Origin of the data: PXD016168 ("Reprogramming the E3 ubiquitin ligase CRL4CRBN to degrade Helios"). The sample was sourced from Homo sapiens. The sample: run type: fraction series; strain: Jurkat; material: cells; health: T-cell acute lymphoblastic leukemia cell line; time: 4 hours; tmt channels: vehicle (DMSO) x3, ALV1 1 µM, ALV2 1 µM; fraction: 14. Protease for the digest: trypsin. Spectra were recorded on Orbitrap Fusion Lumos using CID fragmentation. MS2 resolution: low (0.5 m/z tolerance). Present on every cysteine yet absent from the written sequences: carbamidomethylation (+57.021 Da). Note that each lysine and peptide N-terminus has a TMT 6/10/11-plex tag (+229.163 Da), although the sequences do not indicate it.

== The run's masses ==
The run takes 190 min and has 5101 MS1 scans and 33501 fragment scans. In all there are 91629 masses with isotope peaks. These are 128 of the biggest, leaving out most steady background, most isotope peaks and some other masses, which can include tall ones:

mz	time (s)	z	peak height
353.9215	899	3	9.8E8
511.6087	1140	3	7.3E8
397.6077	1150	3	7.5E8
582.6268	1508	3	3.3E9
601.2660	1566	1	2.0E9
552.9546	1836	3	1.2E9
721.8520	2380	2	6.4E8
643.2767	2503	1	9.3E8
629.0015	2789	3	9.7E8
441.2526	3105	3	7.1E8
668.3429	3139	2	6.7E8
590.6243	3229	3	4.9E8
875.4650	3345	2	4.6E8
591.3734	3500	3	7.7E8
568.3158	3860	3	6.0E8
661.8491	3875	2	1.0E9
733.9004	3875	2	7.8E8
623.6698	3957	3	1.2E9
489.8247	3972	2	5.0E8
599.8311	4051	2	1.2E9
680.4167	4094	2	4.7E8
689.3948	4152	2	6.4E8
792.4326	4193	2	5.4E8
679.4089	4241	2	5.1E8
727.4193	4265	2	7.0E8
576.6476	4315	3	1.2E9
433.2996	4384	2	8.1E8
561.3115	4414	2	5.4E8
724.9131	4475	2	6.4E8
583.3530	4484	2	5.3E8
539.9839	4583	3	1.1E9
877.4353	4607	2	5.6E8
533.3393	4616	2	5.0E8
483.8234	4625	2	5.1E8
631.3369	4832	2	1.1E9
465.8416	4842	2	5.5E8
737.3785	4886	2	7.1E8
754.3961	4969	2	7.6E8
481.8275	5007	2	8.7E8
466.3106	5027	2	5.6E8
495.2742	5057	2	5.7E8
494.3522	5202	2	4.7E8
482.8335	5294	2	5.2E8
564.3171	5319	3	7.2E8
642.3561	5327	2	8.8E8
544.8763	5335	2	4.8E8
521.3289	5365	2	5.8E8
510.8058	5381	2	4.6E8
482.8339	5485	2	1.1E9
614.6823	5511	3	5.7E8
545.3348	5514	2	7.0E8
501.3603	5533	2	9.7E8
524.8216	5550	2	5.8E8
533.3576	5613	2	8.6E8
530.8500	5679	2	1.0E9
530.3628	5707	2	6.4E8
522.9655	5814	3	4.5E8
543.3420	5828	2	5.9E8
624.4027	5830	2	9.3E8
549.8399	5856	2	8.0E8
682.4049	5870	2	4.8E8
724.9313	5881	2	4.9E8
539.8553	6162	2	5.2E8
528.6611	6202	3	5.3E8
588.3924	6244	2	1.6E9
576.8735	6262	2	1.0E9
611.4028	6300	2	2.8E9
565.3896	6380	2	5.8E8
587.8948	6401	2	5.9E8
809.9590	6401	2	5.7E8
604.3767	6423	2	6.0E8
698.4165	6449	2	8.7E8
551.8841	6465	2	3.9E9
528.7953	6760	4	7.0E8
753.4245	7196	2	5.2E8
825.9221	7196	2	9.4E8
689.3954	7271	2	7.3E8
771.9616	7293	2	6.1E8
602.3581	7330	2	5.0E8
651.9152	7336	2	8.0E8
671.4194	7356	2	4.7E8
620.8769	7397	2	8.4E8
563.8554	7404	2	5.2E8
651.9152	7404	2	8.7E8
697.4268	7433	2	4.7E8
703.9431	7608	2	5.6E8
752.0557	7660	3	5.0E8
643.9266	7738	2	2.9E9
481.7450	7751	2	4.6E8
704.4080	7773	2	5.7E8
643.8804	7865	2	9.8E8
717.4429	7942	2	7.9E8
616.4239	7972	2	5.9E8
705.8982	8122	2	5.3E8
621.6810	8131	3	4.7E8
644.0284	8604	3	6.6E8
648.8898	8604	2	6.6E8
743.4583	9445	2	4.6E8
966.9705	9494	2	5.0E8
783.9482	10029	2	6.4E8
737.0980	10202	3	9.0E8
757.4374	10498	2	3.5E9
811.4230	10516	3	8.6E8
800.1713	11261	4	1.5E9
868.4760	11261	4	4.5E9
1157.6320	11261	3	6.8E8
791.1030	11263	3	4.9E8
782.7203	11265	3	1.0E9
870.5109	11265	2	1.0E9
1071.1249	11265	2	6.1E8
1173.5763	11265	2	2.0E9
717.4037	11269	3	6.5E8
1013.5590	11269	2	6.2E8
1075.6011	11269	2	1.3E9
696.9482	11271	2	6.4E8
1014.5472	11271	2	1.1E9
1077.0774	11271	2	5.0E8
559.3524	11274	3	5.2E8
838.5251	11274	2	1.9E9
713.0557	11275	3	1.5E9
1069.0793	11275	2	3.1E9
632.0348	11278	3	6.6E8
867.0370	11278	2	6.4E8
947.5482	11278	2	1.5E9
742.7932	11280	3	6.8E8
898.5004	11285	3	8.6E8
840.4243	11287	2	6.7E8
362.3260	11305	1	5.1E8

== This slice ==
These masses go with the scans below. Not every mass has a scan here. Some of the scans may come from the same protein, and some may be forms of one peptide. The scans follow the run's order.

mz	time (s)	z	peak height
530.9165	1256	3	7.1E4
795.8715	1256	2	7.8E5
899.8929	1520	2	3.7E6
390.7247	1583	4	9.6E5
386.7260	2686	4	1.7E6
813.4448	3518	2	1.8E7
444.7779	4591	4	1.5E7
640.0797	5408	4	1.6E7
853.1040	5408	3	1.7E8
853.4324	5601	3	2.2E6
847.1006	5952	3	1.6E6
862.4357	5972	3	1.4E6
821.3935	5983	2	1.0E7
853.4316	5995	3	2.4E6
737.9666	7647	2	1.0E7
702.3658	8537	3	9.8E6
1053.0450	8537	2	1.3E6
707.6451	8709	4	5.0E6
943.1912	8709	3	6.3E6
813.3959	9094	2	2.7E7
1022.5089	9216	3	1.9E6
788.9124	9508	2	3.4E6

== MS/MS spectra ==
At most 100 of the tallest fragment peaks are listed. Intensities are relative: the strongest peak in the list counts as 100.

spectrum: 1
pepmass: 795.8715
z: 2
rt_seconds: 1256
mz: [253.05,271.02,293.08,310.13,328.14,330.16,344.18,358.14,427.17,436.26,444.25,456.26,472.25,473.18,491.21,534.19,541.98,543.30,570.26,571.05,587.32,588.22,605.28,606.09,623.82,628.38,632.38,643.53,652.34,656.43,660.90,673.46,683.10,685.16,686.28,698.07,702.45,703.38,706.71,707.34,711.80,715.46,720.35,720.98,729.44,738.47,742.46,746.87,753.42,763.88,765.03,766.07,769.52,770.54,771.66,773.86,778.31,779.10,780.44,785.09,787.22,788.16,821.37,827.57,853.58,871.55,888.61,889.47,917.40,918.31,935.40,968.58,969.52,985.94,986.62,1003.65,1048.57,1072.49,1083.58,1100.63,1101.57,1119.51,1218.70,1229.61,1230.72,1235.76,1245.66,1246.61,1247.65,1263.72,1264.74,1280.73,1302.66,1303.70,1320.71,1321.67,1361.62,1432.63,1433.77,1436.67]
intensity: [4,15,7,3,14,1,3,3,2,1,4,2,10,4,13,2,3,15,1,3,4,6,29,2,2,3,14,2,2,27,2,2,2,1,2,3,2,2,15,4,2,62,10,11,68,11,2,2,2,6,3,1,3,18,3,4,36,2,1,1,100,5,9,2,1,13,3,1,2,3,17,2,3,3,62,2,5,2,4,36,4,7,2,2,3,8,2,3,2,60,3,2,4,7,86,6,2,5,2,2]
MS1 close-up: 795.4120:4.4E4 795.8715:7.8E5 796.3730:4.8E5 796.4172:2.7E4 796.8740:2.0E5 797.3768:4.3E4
Possible identities:
1. NQALNTDNYGHD - near certain
Protein: Spectrin alpha chain, non-erythrocytic 1 (SPTAN1, Q13813)
Annotation:
- y2-H2O, 253.05
- y2, 271.02
- y3-H2O, 310.13
- y3, 328.14
- b1, 344.18
- a2, 444.25
- b2, 472.25
- y4, 491.21
- b3, 543.30
- y5-H2O, 587.32
- y5-NH3, 588.22
- y5, 605.28
- y5 isotope, 606.09
- a4, 628.38
- b4, 656.43
- y6, 720.35
- b11 2+, 729.44
- b5, 770.54
- b5 isotope, 771.66
- parent-H2O 2+, 787.22
- y7, 821.37
- b6, 871.55
- y8-H2O, 917.40
- y8-NH3, 918.31
- y8, 935.40
- b7-H2O, 968.58
- b7-NH3, 969.52
- b7, 986.62
- y9, 1048.57
- b8-NH3, 1083.58
- b8, 1100.63
- y10, 1119.51
- a9, 1235.76
- b9-H2O, 1245.66
- b9-NH3, 1246.61
- b9, 1263.72
- b9 isotope, 1264.74
- b10-H2O, 1302.66
- b10-NH3, 1303.70
- b10, 1320.71
- b10 isotope, 1321.67

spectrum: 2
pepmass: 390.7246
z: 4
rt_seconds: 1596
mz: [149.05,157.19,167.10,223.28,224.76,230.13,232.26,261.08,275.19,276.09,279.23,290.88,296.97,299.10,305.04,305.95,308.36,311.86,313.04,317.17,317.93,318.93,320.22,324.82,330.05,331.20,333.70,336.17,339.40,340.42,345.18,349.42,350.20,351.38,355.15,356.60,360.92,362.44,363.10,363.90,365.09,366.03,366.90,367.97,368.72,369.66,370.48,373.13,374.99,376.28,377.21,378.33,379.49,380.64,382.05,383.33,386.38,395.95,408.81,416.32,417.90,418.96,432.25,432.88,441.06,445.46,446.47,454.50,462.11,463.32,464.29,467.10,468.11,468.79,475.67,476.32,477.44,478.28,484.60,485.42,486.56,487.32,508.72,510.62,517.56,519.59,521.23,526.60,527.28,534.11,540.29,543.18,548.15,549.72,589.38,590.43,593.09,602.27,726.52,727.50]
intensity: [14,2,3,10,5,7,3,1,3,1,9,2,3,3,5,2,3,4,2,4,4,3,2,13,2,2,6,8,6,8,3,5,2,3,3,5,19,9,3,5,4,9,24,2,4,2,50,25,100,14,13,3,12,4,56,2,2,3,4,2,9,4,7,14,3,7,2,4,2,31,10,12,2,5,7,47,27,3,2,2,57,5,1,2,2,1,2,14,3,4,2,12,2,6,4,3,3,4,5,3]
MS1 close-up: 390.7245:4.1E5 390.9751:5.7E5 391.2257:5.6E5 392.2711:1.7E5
Possible identities:
1. FVIHHSM[+15.9949]SK - near certain
Protein: ATP-dependent DNA helicase Q1 (RECQL, P46063)
Annotation:
- y6 3+, 324.82
- y7 3+, 362.44
- b7 3+, 366.90
- y1, 376.28
- y5 2+, 417.90
- y2, 463.32
- y2 isotope, 464.29
- b2, 476.32
- y6 2+, 486.56
- y7 2+, 543.18
- b3, 589.38
- b4, 726.52
- b4 isotope, 727.50

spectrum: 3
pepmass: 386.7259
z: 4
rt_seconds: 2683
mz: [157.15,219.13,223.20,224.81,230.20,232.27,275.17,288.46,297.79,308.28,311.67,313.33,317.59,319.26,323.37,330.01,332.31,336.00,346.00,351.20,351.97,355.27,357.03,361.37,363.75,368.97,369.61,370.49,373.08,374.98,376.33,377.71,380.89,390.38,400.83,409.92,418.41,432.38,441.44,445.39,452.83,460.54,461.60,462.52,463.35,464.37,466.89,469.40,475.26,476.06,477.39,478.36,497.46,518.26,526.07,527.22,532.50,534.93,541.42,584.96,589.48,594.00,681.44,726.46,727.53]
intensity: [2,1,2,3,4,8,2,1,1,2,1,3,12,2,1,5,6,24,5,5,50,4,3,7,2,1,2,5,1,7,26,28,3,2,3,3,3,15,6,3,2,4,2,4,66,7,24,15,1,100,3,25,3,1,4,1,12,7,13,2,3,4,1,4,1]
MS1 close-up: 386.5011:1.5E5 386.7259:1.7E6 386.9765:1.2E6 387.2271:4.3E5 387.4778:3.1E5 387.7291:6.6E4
Against scan 2, the neutral mass is about 15.99 Da lighter. Recurring here: scan 2's b3, b4, y1 and y2. Shifted by that mass, divided by the ion's charge: that scan's y5 2+ to 409.92, y6 2+ to 478.36, y7 2+ to 534.93.
Possible identities:
1. FVIHHSMSK - near certain
Protein: ATP-dependent DNA helicase Q1 (RECQL, P46063)
Annotation:
- b6 3+, 317.59
- y1, 376.33
- y5 2+, 409.92
- b5 2+, 432.38
- y2-H2O, 445.39
- y2, 463.35
- y2 isotope, 464.37
- b6-H2O 2+, 466.89
- y6-H2O 2+, 469.40
- b6 2+, 476.06
- y6 2+, 478.36
- b7-H2O 2+, 532.50
- y7 2+, 534.93
- b7 2+, 541.42
- b3, 589.48
- b4, 726.46
- b4 isotope, 727.53

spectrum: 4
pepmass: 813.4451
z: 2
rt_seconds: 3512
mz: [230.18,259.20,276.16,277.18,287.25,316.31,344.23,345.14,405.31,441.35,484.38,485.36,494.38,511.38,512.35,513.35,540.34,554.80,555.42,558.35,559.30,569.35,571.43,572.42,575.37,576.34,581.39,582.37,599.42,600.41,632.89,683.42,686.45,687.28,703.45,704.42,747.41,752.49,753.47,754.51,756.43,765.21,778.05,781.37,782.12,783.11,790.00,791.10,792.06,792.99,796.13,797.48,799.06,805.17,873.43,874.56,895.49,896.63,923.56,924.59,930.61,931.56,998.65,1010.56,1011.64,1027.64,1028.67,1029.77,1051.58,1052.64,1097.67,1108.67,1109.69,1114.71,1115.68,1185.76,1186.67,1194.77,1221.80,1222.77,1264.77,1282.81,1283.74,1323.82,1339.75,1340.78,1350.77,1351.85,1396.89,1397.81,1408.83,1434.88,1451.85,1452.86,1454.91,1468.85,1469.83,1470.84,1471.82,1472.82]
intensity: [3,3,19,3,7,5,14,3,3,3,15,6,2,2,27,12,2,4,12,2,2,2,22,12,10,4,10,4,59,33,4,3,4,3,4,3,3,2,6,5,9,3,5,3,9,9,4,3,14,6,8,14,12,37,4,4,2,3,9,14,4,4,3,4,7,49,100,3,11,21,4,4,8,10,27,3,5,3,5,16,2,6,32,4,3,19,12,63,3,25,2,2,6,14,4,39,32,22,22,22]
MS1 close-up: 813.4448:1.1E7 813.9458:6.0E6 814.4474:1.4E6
Possible identities:
1. GGPASPGGLQGLETR - near certain
Protein: Holliday junction recognition protein (HJURP, Q8NCD3)
Annotation:
- y2, 276.16
- b1, 287.25
- a2, 316.31
- b2, 344.23
- y3, 405.31
- b3, 441.35
- a4, 484.38
- b4-H2O, 494.38
- b4, 512.35
- b4 isotope, 513.35
- a5, 571.43
- y5, 575.37
- y5 isotope, 576.34
- b5-H2O, 581.39
- b5, 599.42
- y6-NH3, 686.45
- y6, 703.45
- b7, 753.47
- y8, 873.43
- b9, 923.56
- y9, 930.61
- y10-NH3, 1010.56
- y10, 1027.64
- b10, 1051.58
- y11-NH3, 1097.67
- b11, 1108.67
- y11, 1114.71
- y12, 1185.76
- b12, 1221.80
- y13-H2O, 1264.77
- y13, 1282.81
- y14, 1339.75
- b13, 1350.77
- b14-NH3, 1434.88
- b14, 1451.85

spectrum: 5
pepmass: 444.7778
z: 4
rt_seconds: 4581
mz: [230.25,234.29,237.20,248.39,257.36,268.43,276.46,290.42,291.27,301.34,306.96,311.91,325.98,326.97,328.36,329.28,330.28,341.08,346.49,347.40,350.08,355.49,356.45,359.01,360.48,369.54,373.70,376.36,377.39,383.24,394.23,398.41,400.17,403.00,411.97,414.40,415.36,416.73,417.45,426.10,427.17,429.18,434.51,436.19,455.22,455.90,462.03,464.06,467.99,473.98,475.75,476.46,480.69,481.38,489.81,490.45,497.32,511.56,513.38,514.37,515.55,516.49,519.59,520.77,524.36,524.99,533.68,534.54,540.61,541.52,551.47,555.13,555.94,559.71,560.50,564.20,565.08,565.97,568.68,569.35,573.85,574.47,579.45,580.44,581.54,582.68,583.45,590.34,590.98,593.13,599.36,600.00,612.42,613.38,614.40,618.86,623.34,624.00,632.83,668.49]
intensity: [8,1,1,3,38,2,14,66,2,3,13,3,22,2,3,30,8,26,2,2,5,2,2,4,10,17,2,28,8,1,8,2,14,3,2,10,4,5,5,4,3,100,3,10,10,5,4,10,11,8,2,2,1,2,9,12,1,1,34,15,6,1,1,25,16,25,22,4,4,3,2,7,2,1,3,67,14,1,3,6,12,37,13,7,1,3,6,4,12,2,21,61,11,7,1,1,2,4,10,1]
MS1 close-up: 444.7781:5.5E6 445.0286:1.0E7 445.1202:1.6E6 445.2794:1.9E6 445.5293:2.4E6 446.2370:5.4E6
Possible identities:
1. VLHASLQSVVHK - near certain
Protein: Exosome complex component RRP42 (EXOSC7, Q15024)
Annotation:
- y2 2+, 257.36
- b3 2+, 290.42
- b4 2+, 325.98
- b1, 329.28
- b5 2+, 369.54
- y1, 376.36
- y1 isotope, 377.39
- a2, 414.40
- y6 2+, 464.06
- b7 2+, 489.81
- y2, 513.38
- y2 isotope, 514.37
- b8 2+, 533.68
- y8 2+, 564.20
- b3, 579.45
- y9 2+, 599.36
- y3, 612.42

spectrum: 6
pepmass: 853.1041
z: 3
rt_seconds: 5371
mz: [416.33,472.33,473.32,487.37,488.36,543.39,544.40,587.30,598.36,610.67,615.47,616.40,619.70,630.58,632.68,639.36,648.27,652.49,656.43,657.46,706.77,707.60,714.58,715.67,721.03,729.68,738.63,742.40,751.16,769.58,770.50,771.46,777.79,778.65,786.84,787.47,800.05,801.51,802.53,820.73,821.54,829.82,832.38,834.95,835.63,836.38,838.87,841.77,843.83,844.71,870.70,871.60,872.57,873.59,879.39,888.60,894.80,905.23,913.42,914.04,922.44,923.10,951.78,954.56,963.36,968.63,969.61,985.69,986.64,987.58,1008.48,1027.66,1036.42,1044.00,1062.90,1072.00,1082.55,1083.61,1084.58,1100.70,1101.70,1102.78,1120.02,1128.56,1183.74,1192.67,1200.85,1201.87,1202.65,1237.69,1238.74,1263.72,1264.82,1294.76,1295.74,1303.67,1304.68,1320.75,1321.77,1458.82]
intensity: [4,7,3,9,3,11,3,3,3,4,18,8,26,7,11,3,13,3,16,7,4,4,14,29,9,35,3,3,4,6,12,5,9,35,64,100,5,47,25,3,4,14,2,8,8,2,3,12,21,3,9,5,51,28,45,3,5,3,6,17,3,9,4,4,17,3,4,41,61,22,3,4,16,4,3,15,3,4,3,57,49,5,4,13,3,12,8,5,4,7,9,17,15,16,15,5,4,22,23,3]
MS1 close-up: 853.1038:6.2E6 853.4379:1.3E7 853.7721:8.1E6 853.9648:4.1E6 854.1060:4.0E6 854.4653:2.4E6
Relative to scan 1, this peptide measures about 966.56 Da heavier. Shared peaks include that scan's b2, b3, b4, b5, b7, b9 and b10. Moved by the same mass: scan 1's y2 to 1237.69 (y11 here), y3 to 1294.76 (y12 here).
Possible identities:
1. NQALNTDNYGHDLASVQALQR - near certain
Protein: Spectrin alpha chain, non-erythrocytic 1 (SPTAN1, Q13813)
Annotation:
- y3, 416.33
- b2, 472.33
- y4, 487.37
- y4 isotope, 488.36
- b3, 543.39
- b3 isotope, 544.40
- y5, 615.47
- y5 isotope, 616.40
- y11 2+, 619.70
- y12 2+, 648.27
- b4, 656.43
- b4 isotope, 657.46
- y6, 714.58
- y13 2+ or b11 2+, 729.68
- b5, 770.50
- b5 isotope, 771.46
- y14 2+ or b12 2+, 786.84
- y7, 801.51
- y7 isotope, 802.53
- b13 2+ or y15 2+, 843.83
- y8, 872.57
- y8 isotope, 873.59
- b14 2+, 879.39
- y17 2+, 951.78
- b7-NH3, 969.61
- y9, 985.69
- b7, 986.64
- b7 isotope, 987.58
- b17 2+, 1036.42
- b18 2+, 1072.00
- y10, 1100.70
- y10 isotope, 1101.70
- b19 2+, 1128.56
- y11, 1237.69
- b9, 1263.72
- b9 isotope, 1264.82
- y12, 1294.76
- y12 isotope, 1295.74
- b10-NH3, 1303.67
- b10-NH3 isotope, 1304.68
- b10, 1320.75

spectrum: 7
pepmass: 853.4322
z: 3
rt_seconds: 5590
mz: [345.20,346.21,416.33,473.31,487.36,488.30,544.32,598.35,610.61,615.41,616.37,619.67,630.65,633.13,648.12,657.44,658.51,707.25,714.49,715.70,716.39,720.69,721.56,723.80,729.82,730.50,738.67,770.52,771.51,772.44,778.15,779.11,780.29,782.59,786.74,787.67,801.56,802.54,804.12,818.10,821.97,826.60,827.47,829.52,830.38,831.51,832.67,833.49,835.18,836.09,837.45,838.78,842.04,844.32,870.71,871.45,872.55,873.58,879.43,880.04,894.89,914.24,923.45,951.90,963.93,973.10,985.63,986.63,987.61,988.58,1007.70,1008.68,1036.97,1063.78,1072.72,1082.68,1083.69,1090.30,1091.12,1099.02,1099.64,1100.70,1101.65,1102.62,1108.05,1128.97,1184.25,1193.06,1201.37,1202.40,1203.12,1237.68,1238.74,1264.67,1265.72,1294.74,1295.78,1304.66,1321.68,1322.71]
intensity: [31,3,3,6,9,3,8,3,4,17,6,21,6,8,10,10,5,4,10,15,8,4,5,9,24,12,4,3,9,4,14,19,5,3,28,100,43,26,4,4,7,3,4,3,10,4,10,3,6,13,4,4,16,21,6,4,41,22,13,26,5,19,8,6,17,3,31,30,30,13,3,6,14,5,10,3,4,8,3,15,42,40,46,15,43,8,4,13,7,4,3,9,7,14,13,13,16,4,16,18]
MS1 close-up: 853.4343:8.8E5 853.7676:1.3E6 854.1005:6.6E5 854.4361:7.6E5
Compared with scan 6, the neutral mass is about 0.98 Da heavier. The peaks in common include that scan's y5, y6, y7, y9, y11, y11 2+, y12 and y12 2+.
Possible identities:
1. N[+0.9840]QALNTDNYGHDLASVQALQR - very likely
2. NQALNTDN[+0.9840]YGHDLASVQALQR - long shot
Protein: Spectrin alpha chain, non-erythrocytic 1 (SPTAN1, Q13813)
Annotation (first sequence):
- b1, 345.20
- y3, 416.33
- b2, 473.31
- y4, 487.36
- y4 isotope, 488.30
- b3, 544.32
- y5, 615.41
- y5 isotope, 616.37
- y11 2+, 619.67
- y12 2+, 648.12
- b4, 657.44
- b4 isotope, 658.51
- y6, 714.49
- b11 2+ or y13 2+, 729.82
- b5, 771.51
- b5 isotope, 772.44
- y14 2+, 786.74
- b12 2+, 787.67
- y7, 801.56
- y7 isotope, 802.54
- y15 2+ or b13 2+, 844.32
- y8 or b6, 872.55
- b14 2+, 879.43
- b15-H2O 2+, 914.24
- y9, 985.63
- b7, 987.61
- b7 isotope, 988.58
- y10-H2O, 1082.68
- b8, 1101.65
- b8 isotope, 1102.62
- y11, 1237.68
- y11 isotope, 1238.74
- b9, 1264.67
- b9 isotope, 1265.72
- y12, 1294.74
- b10-NH3, 1304.66
- b10, 1321.68

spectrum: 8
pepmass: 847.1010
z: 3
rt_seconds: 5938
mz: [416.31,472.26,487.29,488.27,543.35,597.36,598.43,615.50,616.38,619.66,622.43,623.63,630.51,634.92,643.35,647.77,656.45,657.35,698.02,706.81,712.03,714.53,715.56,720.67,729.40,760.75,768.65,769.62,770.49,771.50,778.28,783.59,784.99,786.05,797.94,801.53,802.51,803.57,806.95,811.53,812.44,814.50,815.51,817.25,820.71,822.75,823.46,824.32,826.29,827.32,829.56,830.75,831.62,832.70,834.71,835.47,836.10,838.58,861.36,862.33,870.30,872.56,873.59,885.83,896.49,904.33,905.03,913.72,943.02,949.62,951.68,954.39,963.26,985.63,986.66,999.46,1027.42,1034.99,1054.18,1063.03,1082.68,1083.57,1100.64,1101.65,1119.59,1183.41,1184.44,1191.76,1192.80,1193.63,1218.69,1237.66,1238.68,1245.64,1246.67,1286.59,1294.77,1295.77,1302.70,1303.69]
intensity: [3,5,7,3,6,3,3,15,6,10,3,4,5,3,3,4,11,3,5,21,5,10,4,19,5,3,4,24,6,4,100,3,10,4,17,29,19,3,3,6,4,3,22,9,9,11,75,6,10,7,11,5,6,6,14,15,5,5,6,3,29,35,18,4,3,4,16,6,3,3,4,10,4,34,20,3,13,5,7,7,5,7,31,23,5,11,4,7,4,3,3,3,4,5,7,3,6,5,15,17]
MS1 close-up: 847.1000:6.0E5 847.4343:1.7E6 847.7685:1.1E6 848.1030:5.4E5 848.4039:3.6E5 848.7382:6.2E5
Compared with scan 6, this peptide measures about 18.01 Da lighter. Shared peaks include scan 6's y6, y7, y8, y9, y10, y11, y11 2+ and y12. Moved by the same mass, divided by the ion's charge: scan 6's b9 to 1245.64, b10 to 1302.70, b14 2+ to 870.30, b17 2+ to 1027.42.
Possible identities:
1. NQALNT[-18.0106]DNYGHDLASVQALQR - likely
2. NQALNTD[-18.0106]NYGHDLASVQALQR - long shot
Protein: Spectrin alpha chain, non-erythrocytic 1 (SPTAN1, Q13813)
Annotation (first sequence):
- y3, 416.31
- b2, 472.26
- y4, 487.29
- y4 isotope, 488.27
- b3, 543.35
- y5-H2O, 597.36
- y5, 615.50
- y5 isotope, 616.38
- y11 2+, 619.66
- b4, 656.45
- b4 isotope, 657.35
- y6, 714.53
- y6 isotope, 715.56
- b11 2+ or y13-H2O 2+, 720.67
- y13 2+, 729.40
- b12 2+, 778.28
- y7, 801.53
- y7 isotope, 802.51
- b13 2+, 834.71
- b14 2+, 870.30
- y8, 872.56
- y8 isotope, 873.59
- y9, 985.63
- y9 isotope, 986.66
- b17 2+, 1027.42
- y10, 1100.64
- y10 isotope, 1101.65
- b20 2+, 1183.41
- y11, 1237.66
- b9, 1245.64
- y12, 1294.77
- y12 isotope, 1295.77
- b10, 1302.70

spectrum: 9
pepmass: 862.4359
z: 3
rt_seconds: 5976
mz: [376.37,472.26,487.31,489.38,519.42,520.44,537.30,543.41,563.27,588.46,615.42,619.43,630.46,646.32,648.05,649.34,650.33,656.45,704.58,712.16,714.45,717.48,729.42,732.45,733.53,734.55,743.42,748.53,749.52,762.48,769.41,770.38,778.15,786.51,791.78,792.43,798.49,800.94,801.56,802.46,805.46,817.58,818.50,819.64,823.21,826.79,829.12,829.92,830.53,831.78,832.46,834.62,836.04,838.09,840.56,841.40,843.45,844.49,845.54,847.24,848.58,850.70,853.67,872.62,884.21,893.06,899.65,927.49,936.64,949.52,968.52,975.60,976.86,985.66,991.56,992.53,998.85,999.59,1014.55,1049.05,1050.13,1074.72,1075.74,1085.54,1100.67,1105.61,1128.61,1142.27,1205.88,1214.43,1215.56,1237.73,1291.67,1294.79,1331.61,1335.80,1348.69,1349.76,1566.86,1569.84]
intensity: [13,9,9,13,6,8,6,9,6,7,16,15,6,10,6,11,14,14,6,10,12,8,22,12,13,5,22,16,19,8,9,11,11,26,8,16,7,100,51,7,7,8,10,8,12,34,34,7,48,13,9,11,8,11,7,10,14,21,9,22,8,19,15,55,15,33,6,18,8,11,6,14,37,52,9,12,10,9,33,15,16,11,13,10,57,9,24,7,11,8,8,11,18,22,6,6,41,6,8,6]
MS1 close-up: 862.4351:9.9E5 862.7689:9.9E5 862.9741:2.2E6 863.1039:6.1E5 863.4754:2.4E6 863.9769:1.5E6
Compared with scan 6, this peptide measures about 28.00 Da heavier. Shared peaks include scan 6's y7, y8, y9, y10, y11, y11 2+, y12 and y12 2+. Moved by the same mass, divided by the ion's charge: that scan's b7 to 1014.55, b9 to 1291.67, b10 to 1348.69, b14 2+ to 893.06, b17 2+ to 1050.13.
Possible identities:
1. NQALNT[+27.9949]DNYGHDLASVQALQR - very likely
Protein: Spectrin alpha chain, non-erythrocytic 1 (SPTAN1, Q13813)
Annotation:
- b2, 472.26
- y4, 487.31
- b3, 543.41
- y5, 615.42
- y11 2+, 619.43
- y12 2+, 648.05
- b4, 656.45
- y6, 714.45
- y13 2+, 729.42
- b11 2+, 743.42
- y14 2+, 786.51
- b12 2+, 800.94
- y7, 801.56
- y7 isotope, 802.46
- b13-H2O 2+, 848.58
- y8, 872.62
- b14-H2O 2+, 884.21
- b14 2+, 893.06
- b15-H2O 2+, 927.49
- b15 2+, 936.64
- y9-NH3, 968.52
- y9, 985.66
- b7, 1014.55
- b17 2+, 1050.13
- b18 2+, 1085.54
- y10, 1100.67
- b8, 1128.61
- b19 2+, 1142.27
- y11, 1237.73
- b9, 1291.67
- y12, 1294.79
- b10-NH3, 1331.61
- b10, 1348.69
- b10 isotope, 1349.76

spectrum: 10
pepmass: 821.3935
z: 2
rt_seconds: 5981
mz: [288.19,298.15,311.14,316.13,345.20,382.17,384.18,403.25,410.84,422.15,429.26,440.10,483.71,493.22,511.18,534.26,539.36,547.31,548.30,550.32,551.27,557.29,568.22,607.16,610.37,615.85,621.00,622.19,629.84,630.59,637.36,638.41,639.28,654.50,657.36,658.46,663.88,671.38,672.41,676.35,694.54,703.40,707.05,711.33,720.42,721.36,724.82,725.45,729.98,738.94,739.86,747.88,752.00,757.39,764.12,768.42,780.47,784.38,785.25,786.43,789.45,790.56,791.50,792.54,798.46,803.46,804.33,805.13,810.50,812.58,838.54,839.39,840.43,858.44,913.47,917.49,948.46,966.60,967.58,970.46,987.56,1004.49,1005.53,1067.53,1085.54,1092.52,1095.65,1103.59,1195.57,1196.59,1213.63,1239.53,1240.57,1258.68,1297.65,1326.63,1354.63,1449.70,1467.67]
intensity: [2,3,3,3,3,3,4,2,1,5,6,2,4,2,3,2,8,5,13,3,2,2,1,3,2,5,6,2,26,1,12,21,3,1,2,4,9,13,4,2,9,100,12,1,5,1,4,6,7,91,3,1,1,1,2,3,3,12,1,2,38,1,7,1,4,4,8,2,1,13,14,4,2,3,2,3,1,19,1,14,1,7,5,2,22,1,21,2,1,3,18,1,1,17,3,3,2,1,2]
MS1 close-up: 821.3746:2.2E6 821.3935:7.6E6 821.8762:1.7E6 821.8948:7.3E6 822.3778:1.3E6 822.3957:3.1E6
Possible identities:
1. DGHVSLQEYM[+15.9949]AF - near certain
Protein: Spectrin alpha chain, non-erythrocytic 1 (SPTAN1, Q13813)
Annotation:
- b1, 345.20
- b3, 539.36
- y4, 547.31
- b8 2+, 548.30
- b9 2+, 629.84
- b4, 638.41
- b4 isotope, 639.28
- y5, 676.35
- b10-H2O 2+, 694.54
- b10 2+, 703.40
- b5, 725.45
- b11 2+, 738.94
- y6-H2O, 786.43
- y6, 804.33
- y6 isotope, 805.13
- parent-H2O 2+, 812.58
- b6, 838.54
- b6 isotope, 839.39
- y7, 917.49
- b7, 966.60
- b7 isotope, 967.58
- y8, 1004.49
- y8 isotope, 1005.53
- y9-H2O, 1085.54
- b8, 1095.65
- b9, 1258.68
- y11, 1297.65

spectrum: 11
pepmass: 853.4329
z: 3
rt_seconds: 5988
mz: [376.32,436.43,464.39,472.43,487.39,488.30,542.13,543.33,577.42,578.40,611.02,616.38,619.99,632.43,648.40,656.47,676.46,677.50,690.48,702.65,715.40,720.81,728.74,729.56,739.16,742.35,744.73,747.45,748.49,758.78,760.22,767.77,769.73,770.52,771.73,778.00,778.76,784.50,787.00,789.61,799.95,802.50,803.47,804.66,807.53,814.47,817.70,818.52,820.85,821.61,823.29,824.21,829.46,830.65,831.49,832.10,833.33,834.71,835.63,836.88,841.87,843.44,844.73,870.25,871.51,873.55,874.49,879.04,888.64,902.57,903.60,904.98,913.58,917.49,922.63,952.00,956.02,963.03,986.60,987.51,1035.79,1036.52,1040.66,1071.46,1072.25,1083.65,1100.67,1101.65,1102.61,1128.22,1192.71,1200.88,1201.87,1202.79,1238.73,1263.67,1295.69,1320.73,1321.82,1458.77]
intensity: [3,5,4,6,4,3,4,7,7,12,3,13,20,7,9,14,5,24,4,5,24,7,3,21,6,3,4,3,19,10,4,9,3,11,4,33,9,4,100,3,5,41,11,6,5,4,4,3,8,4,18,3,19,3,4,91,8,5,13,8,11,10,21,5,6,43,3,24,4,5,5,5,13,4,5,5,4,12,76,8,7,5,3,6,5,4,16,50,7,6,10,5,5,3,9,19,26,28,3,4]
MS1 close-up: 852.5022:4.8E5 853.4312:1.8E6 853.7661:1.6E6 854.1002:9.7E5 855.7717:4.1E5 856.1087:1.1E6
Same precursor as scan 7, but 7 min later. A modification may sit on another residue here, which would move the fragments between the two sites. Recurring here: scan 7's b14 2+, y11 2+ and y12 2+.
Possible identities:
1. NQALNTDNYGHDLASVQALQ[+0.9840]R - toss-up
2. NQALNTDNYGHDLASVQ[+0.9840]ALQR - toss-up
Protein: Spectrin alpha chain, non-erythrocytic 1 (SPTAN1, Q13813)
Annotation (first sequence):
- b2, 472.43
- b3, 543.33
- y5, 616.38
- y11 2+, 619.99
- y12 2+, 648.40
- b4, 656.47
- y6, 715.40
- b11 2+, 729.56
- b5, 770.52
- b12-H2O 2+ or y14-H2O 2+, 778.00
- y7-H2O, 784.50
- y14 2+ or b12 2+, 787.00
- y7, 802.50
- y7 isotope, 803.47
- y15-H2O 2+, 835.63
- b13 2+, 843.44
- y15 2+, 844.73
- b6, 871.51
- y8, 873.55
- y8 isotope, 874.49
- b14 2+, 879.04
- b15-H2O 2+, 913.58
- b15 2+, 922.63
- y17 2+, 952.00
- b16-H2O 2+, 963.03
- y9 or b7, 986.60
- b8, 1100.67
- y10, 1101.65
- y10 isotope, 1102.61
- b19 2+, 1128.22
- b20 2+, 1192.71
- y11, 1238.73
- b9, 1263.67
- y12, 1295.69
- b10, 1320.73
- b10 isotope, 1321.82
- y13, 1458.77

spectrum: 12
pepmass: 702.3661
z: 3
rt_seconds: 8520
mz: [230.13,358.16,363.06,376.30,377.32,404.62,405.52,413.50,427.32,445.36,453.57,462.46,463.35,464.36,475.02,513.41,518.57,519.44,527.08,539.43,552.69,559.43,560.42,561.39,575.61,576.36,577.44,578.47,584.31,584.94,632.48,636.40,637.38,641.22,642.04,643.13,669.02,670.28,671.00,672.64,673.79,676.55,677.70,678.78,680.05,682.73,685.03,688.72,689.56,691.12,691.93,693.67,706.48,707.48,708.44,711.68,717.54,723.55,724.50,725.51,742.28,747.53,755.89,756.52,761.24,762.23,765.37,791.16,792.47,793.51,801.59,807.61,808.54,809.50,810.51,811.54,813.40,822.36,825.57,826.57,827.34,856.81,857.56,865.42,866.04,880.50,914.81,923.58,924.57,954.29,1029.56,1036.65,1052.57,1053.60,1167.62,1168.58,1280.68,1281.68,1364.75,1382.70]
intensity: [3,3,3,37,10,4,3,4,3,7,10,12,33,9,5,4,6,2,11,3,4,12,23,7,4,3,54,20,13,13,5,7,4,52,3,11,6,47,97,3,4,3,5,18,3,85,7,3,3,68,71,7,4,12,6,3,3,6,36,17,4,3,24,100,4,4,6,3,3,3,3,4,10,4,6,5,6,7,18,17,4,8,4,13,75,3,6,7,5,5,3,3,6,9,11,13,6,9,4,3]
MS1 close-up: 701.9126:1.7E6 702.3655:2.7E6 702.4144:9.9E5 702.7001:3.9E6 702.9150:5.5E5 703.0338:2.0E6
Possible identities:
1. DYQSSLEDLTFNSK - near certain
Protein: Pre-mRNA cleavage complex 2 protein Pcf11 (PCF11, O94913)
Annotation:
- y1, 376.30
- y1 isotope, 377.32
- y2-H2O, 445.36
- b6 2+, 462.46
- y2, 463.35
- y2 isotope, 464.36
- b7 2+, 527.08
- y3-H2O, 559.43
- y3-NH3, 560.42
- y3-NH3 isotope, 561.39
- y3, 577.44
- y3 isotope, 578.47
- b8 2+, 584.31
- b3, 636.40
- b9 2+, 641.22
- b10 2+, 691.12
- y4-NH3, 707.48
- y4-NH3 isotope, 708.44
- b4, 723.55
- y4, 724.50
- y4 isotope, 725.51
- b11-H2O 2+, 755.89
- b5-H2O, 792.47
- y5-H2O, 807.61
- y5-NH3, 808.54
- y5-NH3 isotope, 809.50
- b5, 810.51
- y5, 825.57
- b13 2+, 865.42
- b6, 923.58
- y7-NH3, 1036.65
- b7, 1052.57
- y7, 1053.60
- b8, 1167.62
- b9, 1280.68

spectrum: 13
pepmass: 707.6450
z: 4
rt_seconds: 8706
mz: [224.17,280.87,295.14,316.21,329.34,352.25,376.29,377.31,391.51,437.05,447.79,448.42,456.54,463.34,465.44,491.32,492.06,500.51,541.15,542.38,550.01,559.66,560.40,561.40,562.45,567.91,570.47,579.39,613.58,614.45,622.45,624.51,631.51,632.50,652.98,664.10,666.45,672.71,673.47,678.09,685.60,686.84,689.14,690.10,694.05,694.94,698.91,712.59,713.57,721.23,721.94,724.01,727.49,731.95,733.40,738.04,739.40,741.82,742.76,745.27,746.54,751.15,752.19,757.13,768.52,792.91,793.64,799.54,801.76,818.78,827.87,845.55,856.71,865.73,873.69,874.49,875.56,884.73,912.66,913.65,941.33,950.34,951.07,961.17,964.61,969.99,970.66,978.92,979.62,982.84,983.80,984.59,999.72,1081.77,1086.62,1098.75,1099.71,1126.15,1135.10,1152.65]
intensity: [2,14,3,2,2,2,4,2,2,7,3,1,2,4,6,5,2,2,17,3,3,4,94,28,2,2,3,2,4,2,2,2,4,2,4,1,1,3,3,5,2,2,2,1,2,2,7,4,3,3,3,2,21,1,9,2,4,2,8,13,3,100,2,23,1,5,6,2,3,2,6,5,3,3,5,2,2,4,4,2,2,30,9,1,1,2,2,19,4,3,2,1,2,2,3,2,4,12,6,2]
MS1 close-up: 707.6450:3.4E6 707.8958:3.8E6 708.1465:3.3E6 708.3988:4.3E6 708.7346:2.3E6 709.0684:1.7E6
Possible identities:
1. AQLAVSLSVQQETSNLGPGSAPSK - near certain
Protein: Pre-mRNA cleavage complex 2 protein Pcf11 (PCF11, O94913)
Annotation:
- y3 2+, 280.87
- y1, 376.29
- y2, 463.34
- y3, 560.40
- y3 isotope, 561.40
- y4, 631.51
- y4 isotope, 632.50
- b5, 712.59
- b12-H2O 2+, 733.40
- b12 2+, 742.76
- b7, 912.66
- b7 isotope, 913.65
- b16 2+, 950.34
- b17 2+, 978.92
- b8, 999.72
- b9, 1098.75

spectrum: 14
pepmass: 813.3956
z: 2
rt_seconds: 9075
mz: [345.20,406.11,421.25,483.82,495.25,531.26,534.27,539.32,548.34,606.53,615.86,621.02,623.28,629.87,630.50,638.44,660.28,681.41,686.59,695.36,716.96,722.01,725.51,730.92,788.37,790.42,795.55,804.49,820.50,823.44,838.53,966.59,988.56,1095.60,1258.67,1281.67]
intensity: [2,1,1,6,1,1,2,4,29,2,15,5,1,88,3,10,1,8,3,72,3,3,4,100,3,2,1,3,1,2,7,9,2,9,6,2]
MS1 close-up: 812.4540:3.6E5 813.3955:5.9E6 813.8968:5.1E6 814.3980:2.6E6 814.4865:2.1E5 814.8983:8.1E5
Compared with scan 10, this peptide measures about 16.00 Da lighter. Shared peaks include that scan's b4, b5, b6, b7, b8, b8 2+, b9 and b9 2+. Shifted by that mass, divided by the ion's charge: that scan's b10 2+ to 695.36, b11 2+ to 730.92, y4 to 531.26, y6 to 788.37, y11 to 1281.67.
Possible identities:
1. DGHVSLQEYMAF - near certain
Protein: Spectrin alpha chain, non-erythrocytic 1 (SPTAN1, Q13813)
Annotation:
- b7 2+, 483.82
- y4, 531.26
- b3, 539.32
- b8 2+, 548.34
- b9 2+, 629.87
- b4, 638.44
- b10 2+, 695.36
- b5, 725.51
- b11 2+, 730.92
- y6, 788.37
- parent-H2O 2+, 804.49
- b6-H2O, 820.50
- b6, 838.53
- b7, 966.59
- b8, 1095.60
- b9, 1258.67
- y11, 1281.67

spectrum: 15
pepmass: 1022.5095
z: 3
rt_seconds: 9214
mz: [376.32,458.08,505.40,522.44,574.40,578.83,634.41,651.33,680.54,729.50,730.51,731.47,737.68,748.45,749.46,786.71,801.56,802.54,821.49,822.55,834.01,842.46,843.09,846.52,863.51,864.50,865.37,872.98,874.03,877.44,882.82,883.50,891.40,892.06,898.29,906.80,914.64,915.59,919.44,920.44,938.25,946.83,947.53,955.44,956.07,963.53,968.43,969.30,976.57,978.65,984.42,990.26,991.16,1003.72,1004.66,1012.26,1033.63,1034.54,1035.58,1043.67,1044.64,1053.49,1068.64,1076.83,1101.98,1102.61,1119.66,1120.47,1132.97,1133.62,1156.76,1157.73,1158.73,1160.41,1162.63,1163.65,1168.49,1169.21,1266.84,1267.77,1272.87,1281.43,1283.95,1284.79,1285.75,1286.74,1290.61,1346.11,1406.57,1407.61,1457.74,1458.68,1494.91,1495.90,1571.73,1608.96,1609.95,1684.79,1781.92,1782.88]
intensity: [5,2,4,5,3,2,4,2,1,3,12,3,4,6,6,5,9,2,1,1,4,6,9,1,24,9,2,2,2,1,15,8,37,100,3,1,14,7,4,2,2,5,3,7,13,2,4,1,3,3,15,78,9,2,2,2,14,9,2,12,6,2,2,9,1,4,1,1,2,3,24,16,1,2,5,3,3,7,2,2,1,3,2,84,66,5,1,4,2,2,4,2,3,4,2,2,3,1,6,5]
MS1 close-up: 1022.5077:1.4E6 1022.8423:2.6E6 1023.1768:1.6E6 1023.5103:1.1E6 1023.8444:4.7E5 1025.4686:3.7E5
Possible identities:
1. TQDGVALEIQPLNS[+79.9663]QEGIDNEEK - near certain
Protein: Plasma membrane calcium-transporting ATPase 4 (ATP2B4, P23634)
Annotation:
- y1, 376.32
- y2, 505.40
- b3, 574.40
- y3, 634.41
- y10 2+, 729.50
- b5, 730.51
- y11-H3PO4 2+, 737.68
- y4, 748.45
- b6, 801.56
- b6 isotope, 802.54
- y12-H2O 2+, 834.01
- y12 2+, 843.09
- y5, 863.51
- y5 isotope, 864.50
- y13-H2O 2+ or y13-NH3 2+, 882.82
- y13 2+, 891.40
- b7, 914.64
- b7 isotope, 915.59
- y6, 976.57
- parent-H3PO4 3+, 990.26
- y7, 1033.63
- y7 isotope, 1034.54
- b8, 1043.67
- b8 isotope, 1044.64
- y16 2+, 1076.83
- b9, 1156.76
- b9 isotope, 1157.73
- y8, 1162.63
- y8 isotope, 1163.65
- b10-H2O, 1266.84
- b21 2+, 1281.43
- b10, 1284.79
- b10 isotope, 1285.75
- y10, 1457.74
- y10 isotope, 1458.68
- b12, 1494.91
- b12 isotope, 1495.90
- y11, 1571.73
- b13, 1608.96
- y13, 1781.92
- y13 isotope, 1782.88

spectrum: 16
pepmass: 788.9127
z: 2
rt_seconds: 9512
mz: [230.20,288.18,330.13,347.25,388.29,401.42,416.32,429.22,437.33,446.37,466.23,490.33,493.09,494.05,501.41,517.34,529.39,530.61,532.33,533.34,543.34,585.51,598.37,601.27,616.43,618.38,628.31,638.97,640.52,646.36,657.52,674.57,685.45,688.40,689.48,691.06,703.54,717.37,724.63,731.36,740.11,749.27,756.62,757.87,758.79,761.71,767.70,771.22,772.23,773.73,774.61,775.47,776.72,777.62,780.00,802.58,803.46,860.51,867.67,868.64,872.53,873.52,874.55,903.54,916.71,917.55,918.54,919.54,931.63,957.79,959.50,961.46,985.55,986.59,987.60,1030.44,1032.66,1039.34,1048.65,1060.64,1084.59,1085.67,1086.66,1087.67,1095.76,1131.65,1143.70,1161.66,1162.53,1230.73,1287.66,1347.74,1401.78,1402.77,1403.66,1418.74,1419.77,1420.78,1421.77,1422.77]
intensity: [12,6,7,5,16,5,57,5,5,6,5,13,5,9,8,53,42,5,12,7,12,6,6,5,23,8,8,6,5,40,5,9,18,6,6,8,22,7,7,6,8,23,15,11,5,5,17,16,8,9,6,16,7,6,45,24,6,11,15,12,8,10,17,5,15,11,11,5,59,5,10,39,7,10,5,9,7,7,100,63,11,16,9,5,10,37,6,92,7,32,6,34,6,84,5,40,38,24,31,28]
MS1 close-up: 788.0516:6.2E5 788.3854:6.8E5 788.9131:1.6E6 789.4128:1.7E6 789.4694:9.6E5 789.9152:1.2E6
Possible identities:
1. WLSSVEEAVGDR - near certain
Protein: EF-hand calcium-binding domain-containing protein 4B (CRACR2A, Q9BSW2)
Annotation:
- y3-NH3, 330.13
- y3, 347.25
- a1, 388.29
- b1, 416.32
- y4, 446.37
- a2, 501.41
- y5, 517.34
- b2, 529.39
- b3-H2O, 598.37
- b3, 616.43
- y6-H2O, 628.31
- y6, 646.36
- b4-H2O, 685.45
- b4, 703.54
- y7, 775.47
- parent-H2O 2+, 780.00
- b5, 802.58
- b5 isotope, 803.46
- y8, 874.55
- a6, 903.54
- b6, 931.63
- y9, 961.46
- a7, 1032.66
- y10, 1048.65
- b7, 1060.64
- b8, 1131.65
- y11-H2O, 1143.70
- y11, 1161.66
- y11 isotope, 1162.53
- b9, 1230.73
- b10, 1287.66
- b11, 1402.77
- b11 isotope, 1403.66

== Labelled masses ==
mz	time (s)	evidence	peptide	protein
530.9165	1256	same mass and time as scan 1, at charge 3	NQALNTDNYGHD	SPTAN1
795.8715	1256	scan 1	NQALNTDNYGHD	SPTAN1
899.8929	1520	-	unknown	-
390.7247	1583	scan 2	FVIHHSM[+15.9949]SK	RECQL
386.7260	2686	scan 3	FVIHHSMSK	RECQL
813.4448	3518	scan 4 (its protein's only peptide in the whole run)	GGPASPGGLQGLETR	HJURP (rests on one peptide)
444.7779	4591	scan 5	VLHASLQSVVHK	EXOSC7
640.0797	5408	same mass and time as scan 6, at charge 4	NQALNTDNYGHDLASVQALQR	SPTAN1
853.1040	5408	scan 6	NQALNTDNYGHDLASVQALQR	SPTAN1
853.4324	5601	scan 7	N[+0.9840]QALNTDNYGHDLASVQALQR (site uncertain)	SPTAN1
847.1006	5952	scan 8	NQALNT[-18.0106]DNYGHDLASVQALQR (site uncertain)	SPTAN1
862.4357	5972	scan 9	NQALNT[+27.9949]DNYGHDLASVQALQR	SPTAN1
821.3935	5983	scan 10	DGHVSLQEYM[+15.9949]AF	SPTAN1
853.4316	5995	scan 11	NQALNTDNYGHDLASVQALQ[+0.9840]R (site uncertain)	SPTAN1
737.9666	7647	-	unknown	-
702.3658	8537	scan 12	DYQSSLEDLTFNSK	PCF11
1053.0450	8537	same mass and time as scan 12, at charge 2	DYQSSLEDLTFNSK	PCF11
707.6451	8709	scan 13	AQLAVSLSVQQETSNLGPGSAPSK	PCF11
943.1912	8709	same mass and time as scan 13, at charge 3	AQLAVSLSVQQETSNLGPGSAPSK	PCF11
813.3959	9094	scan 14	DGHVSLQEYMAF	SPTAN1
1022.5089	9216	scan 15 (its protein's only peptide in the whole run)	TQDGVALEIQPLNS[+79.9663]QEGIDNEEK	ATP2B4 (rests on one peptide)
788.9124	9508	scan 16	WLSSVEEAVGDR	CRACR2A

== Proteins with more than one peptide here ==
- Scans 1, 6, 7, 8, 9, 10, 11 and 14: 3 peptides of Spectrin alpha chain, non-erythrocytic 1 (SPTAN1, Q13813). These scans cover residues 1253-1273 and 2383-2394 of its 2472 residues.
- Scans 12 and 13: 2 peptides of Pre-mRNA cleavage complex 2 protein Pcf11 (PCF11, O94913). These scans cover residues 21-34 and 232-255 of its 1555 residues.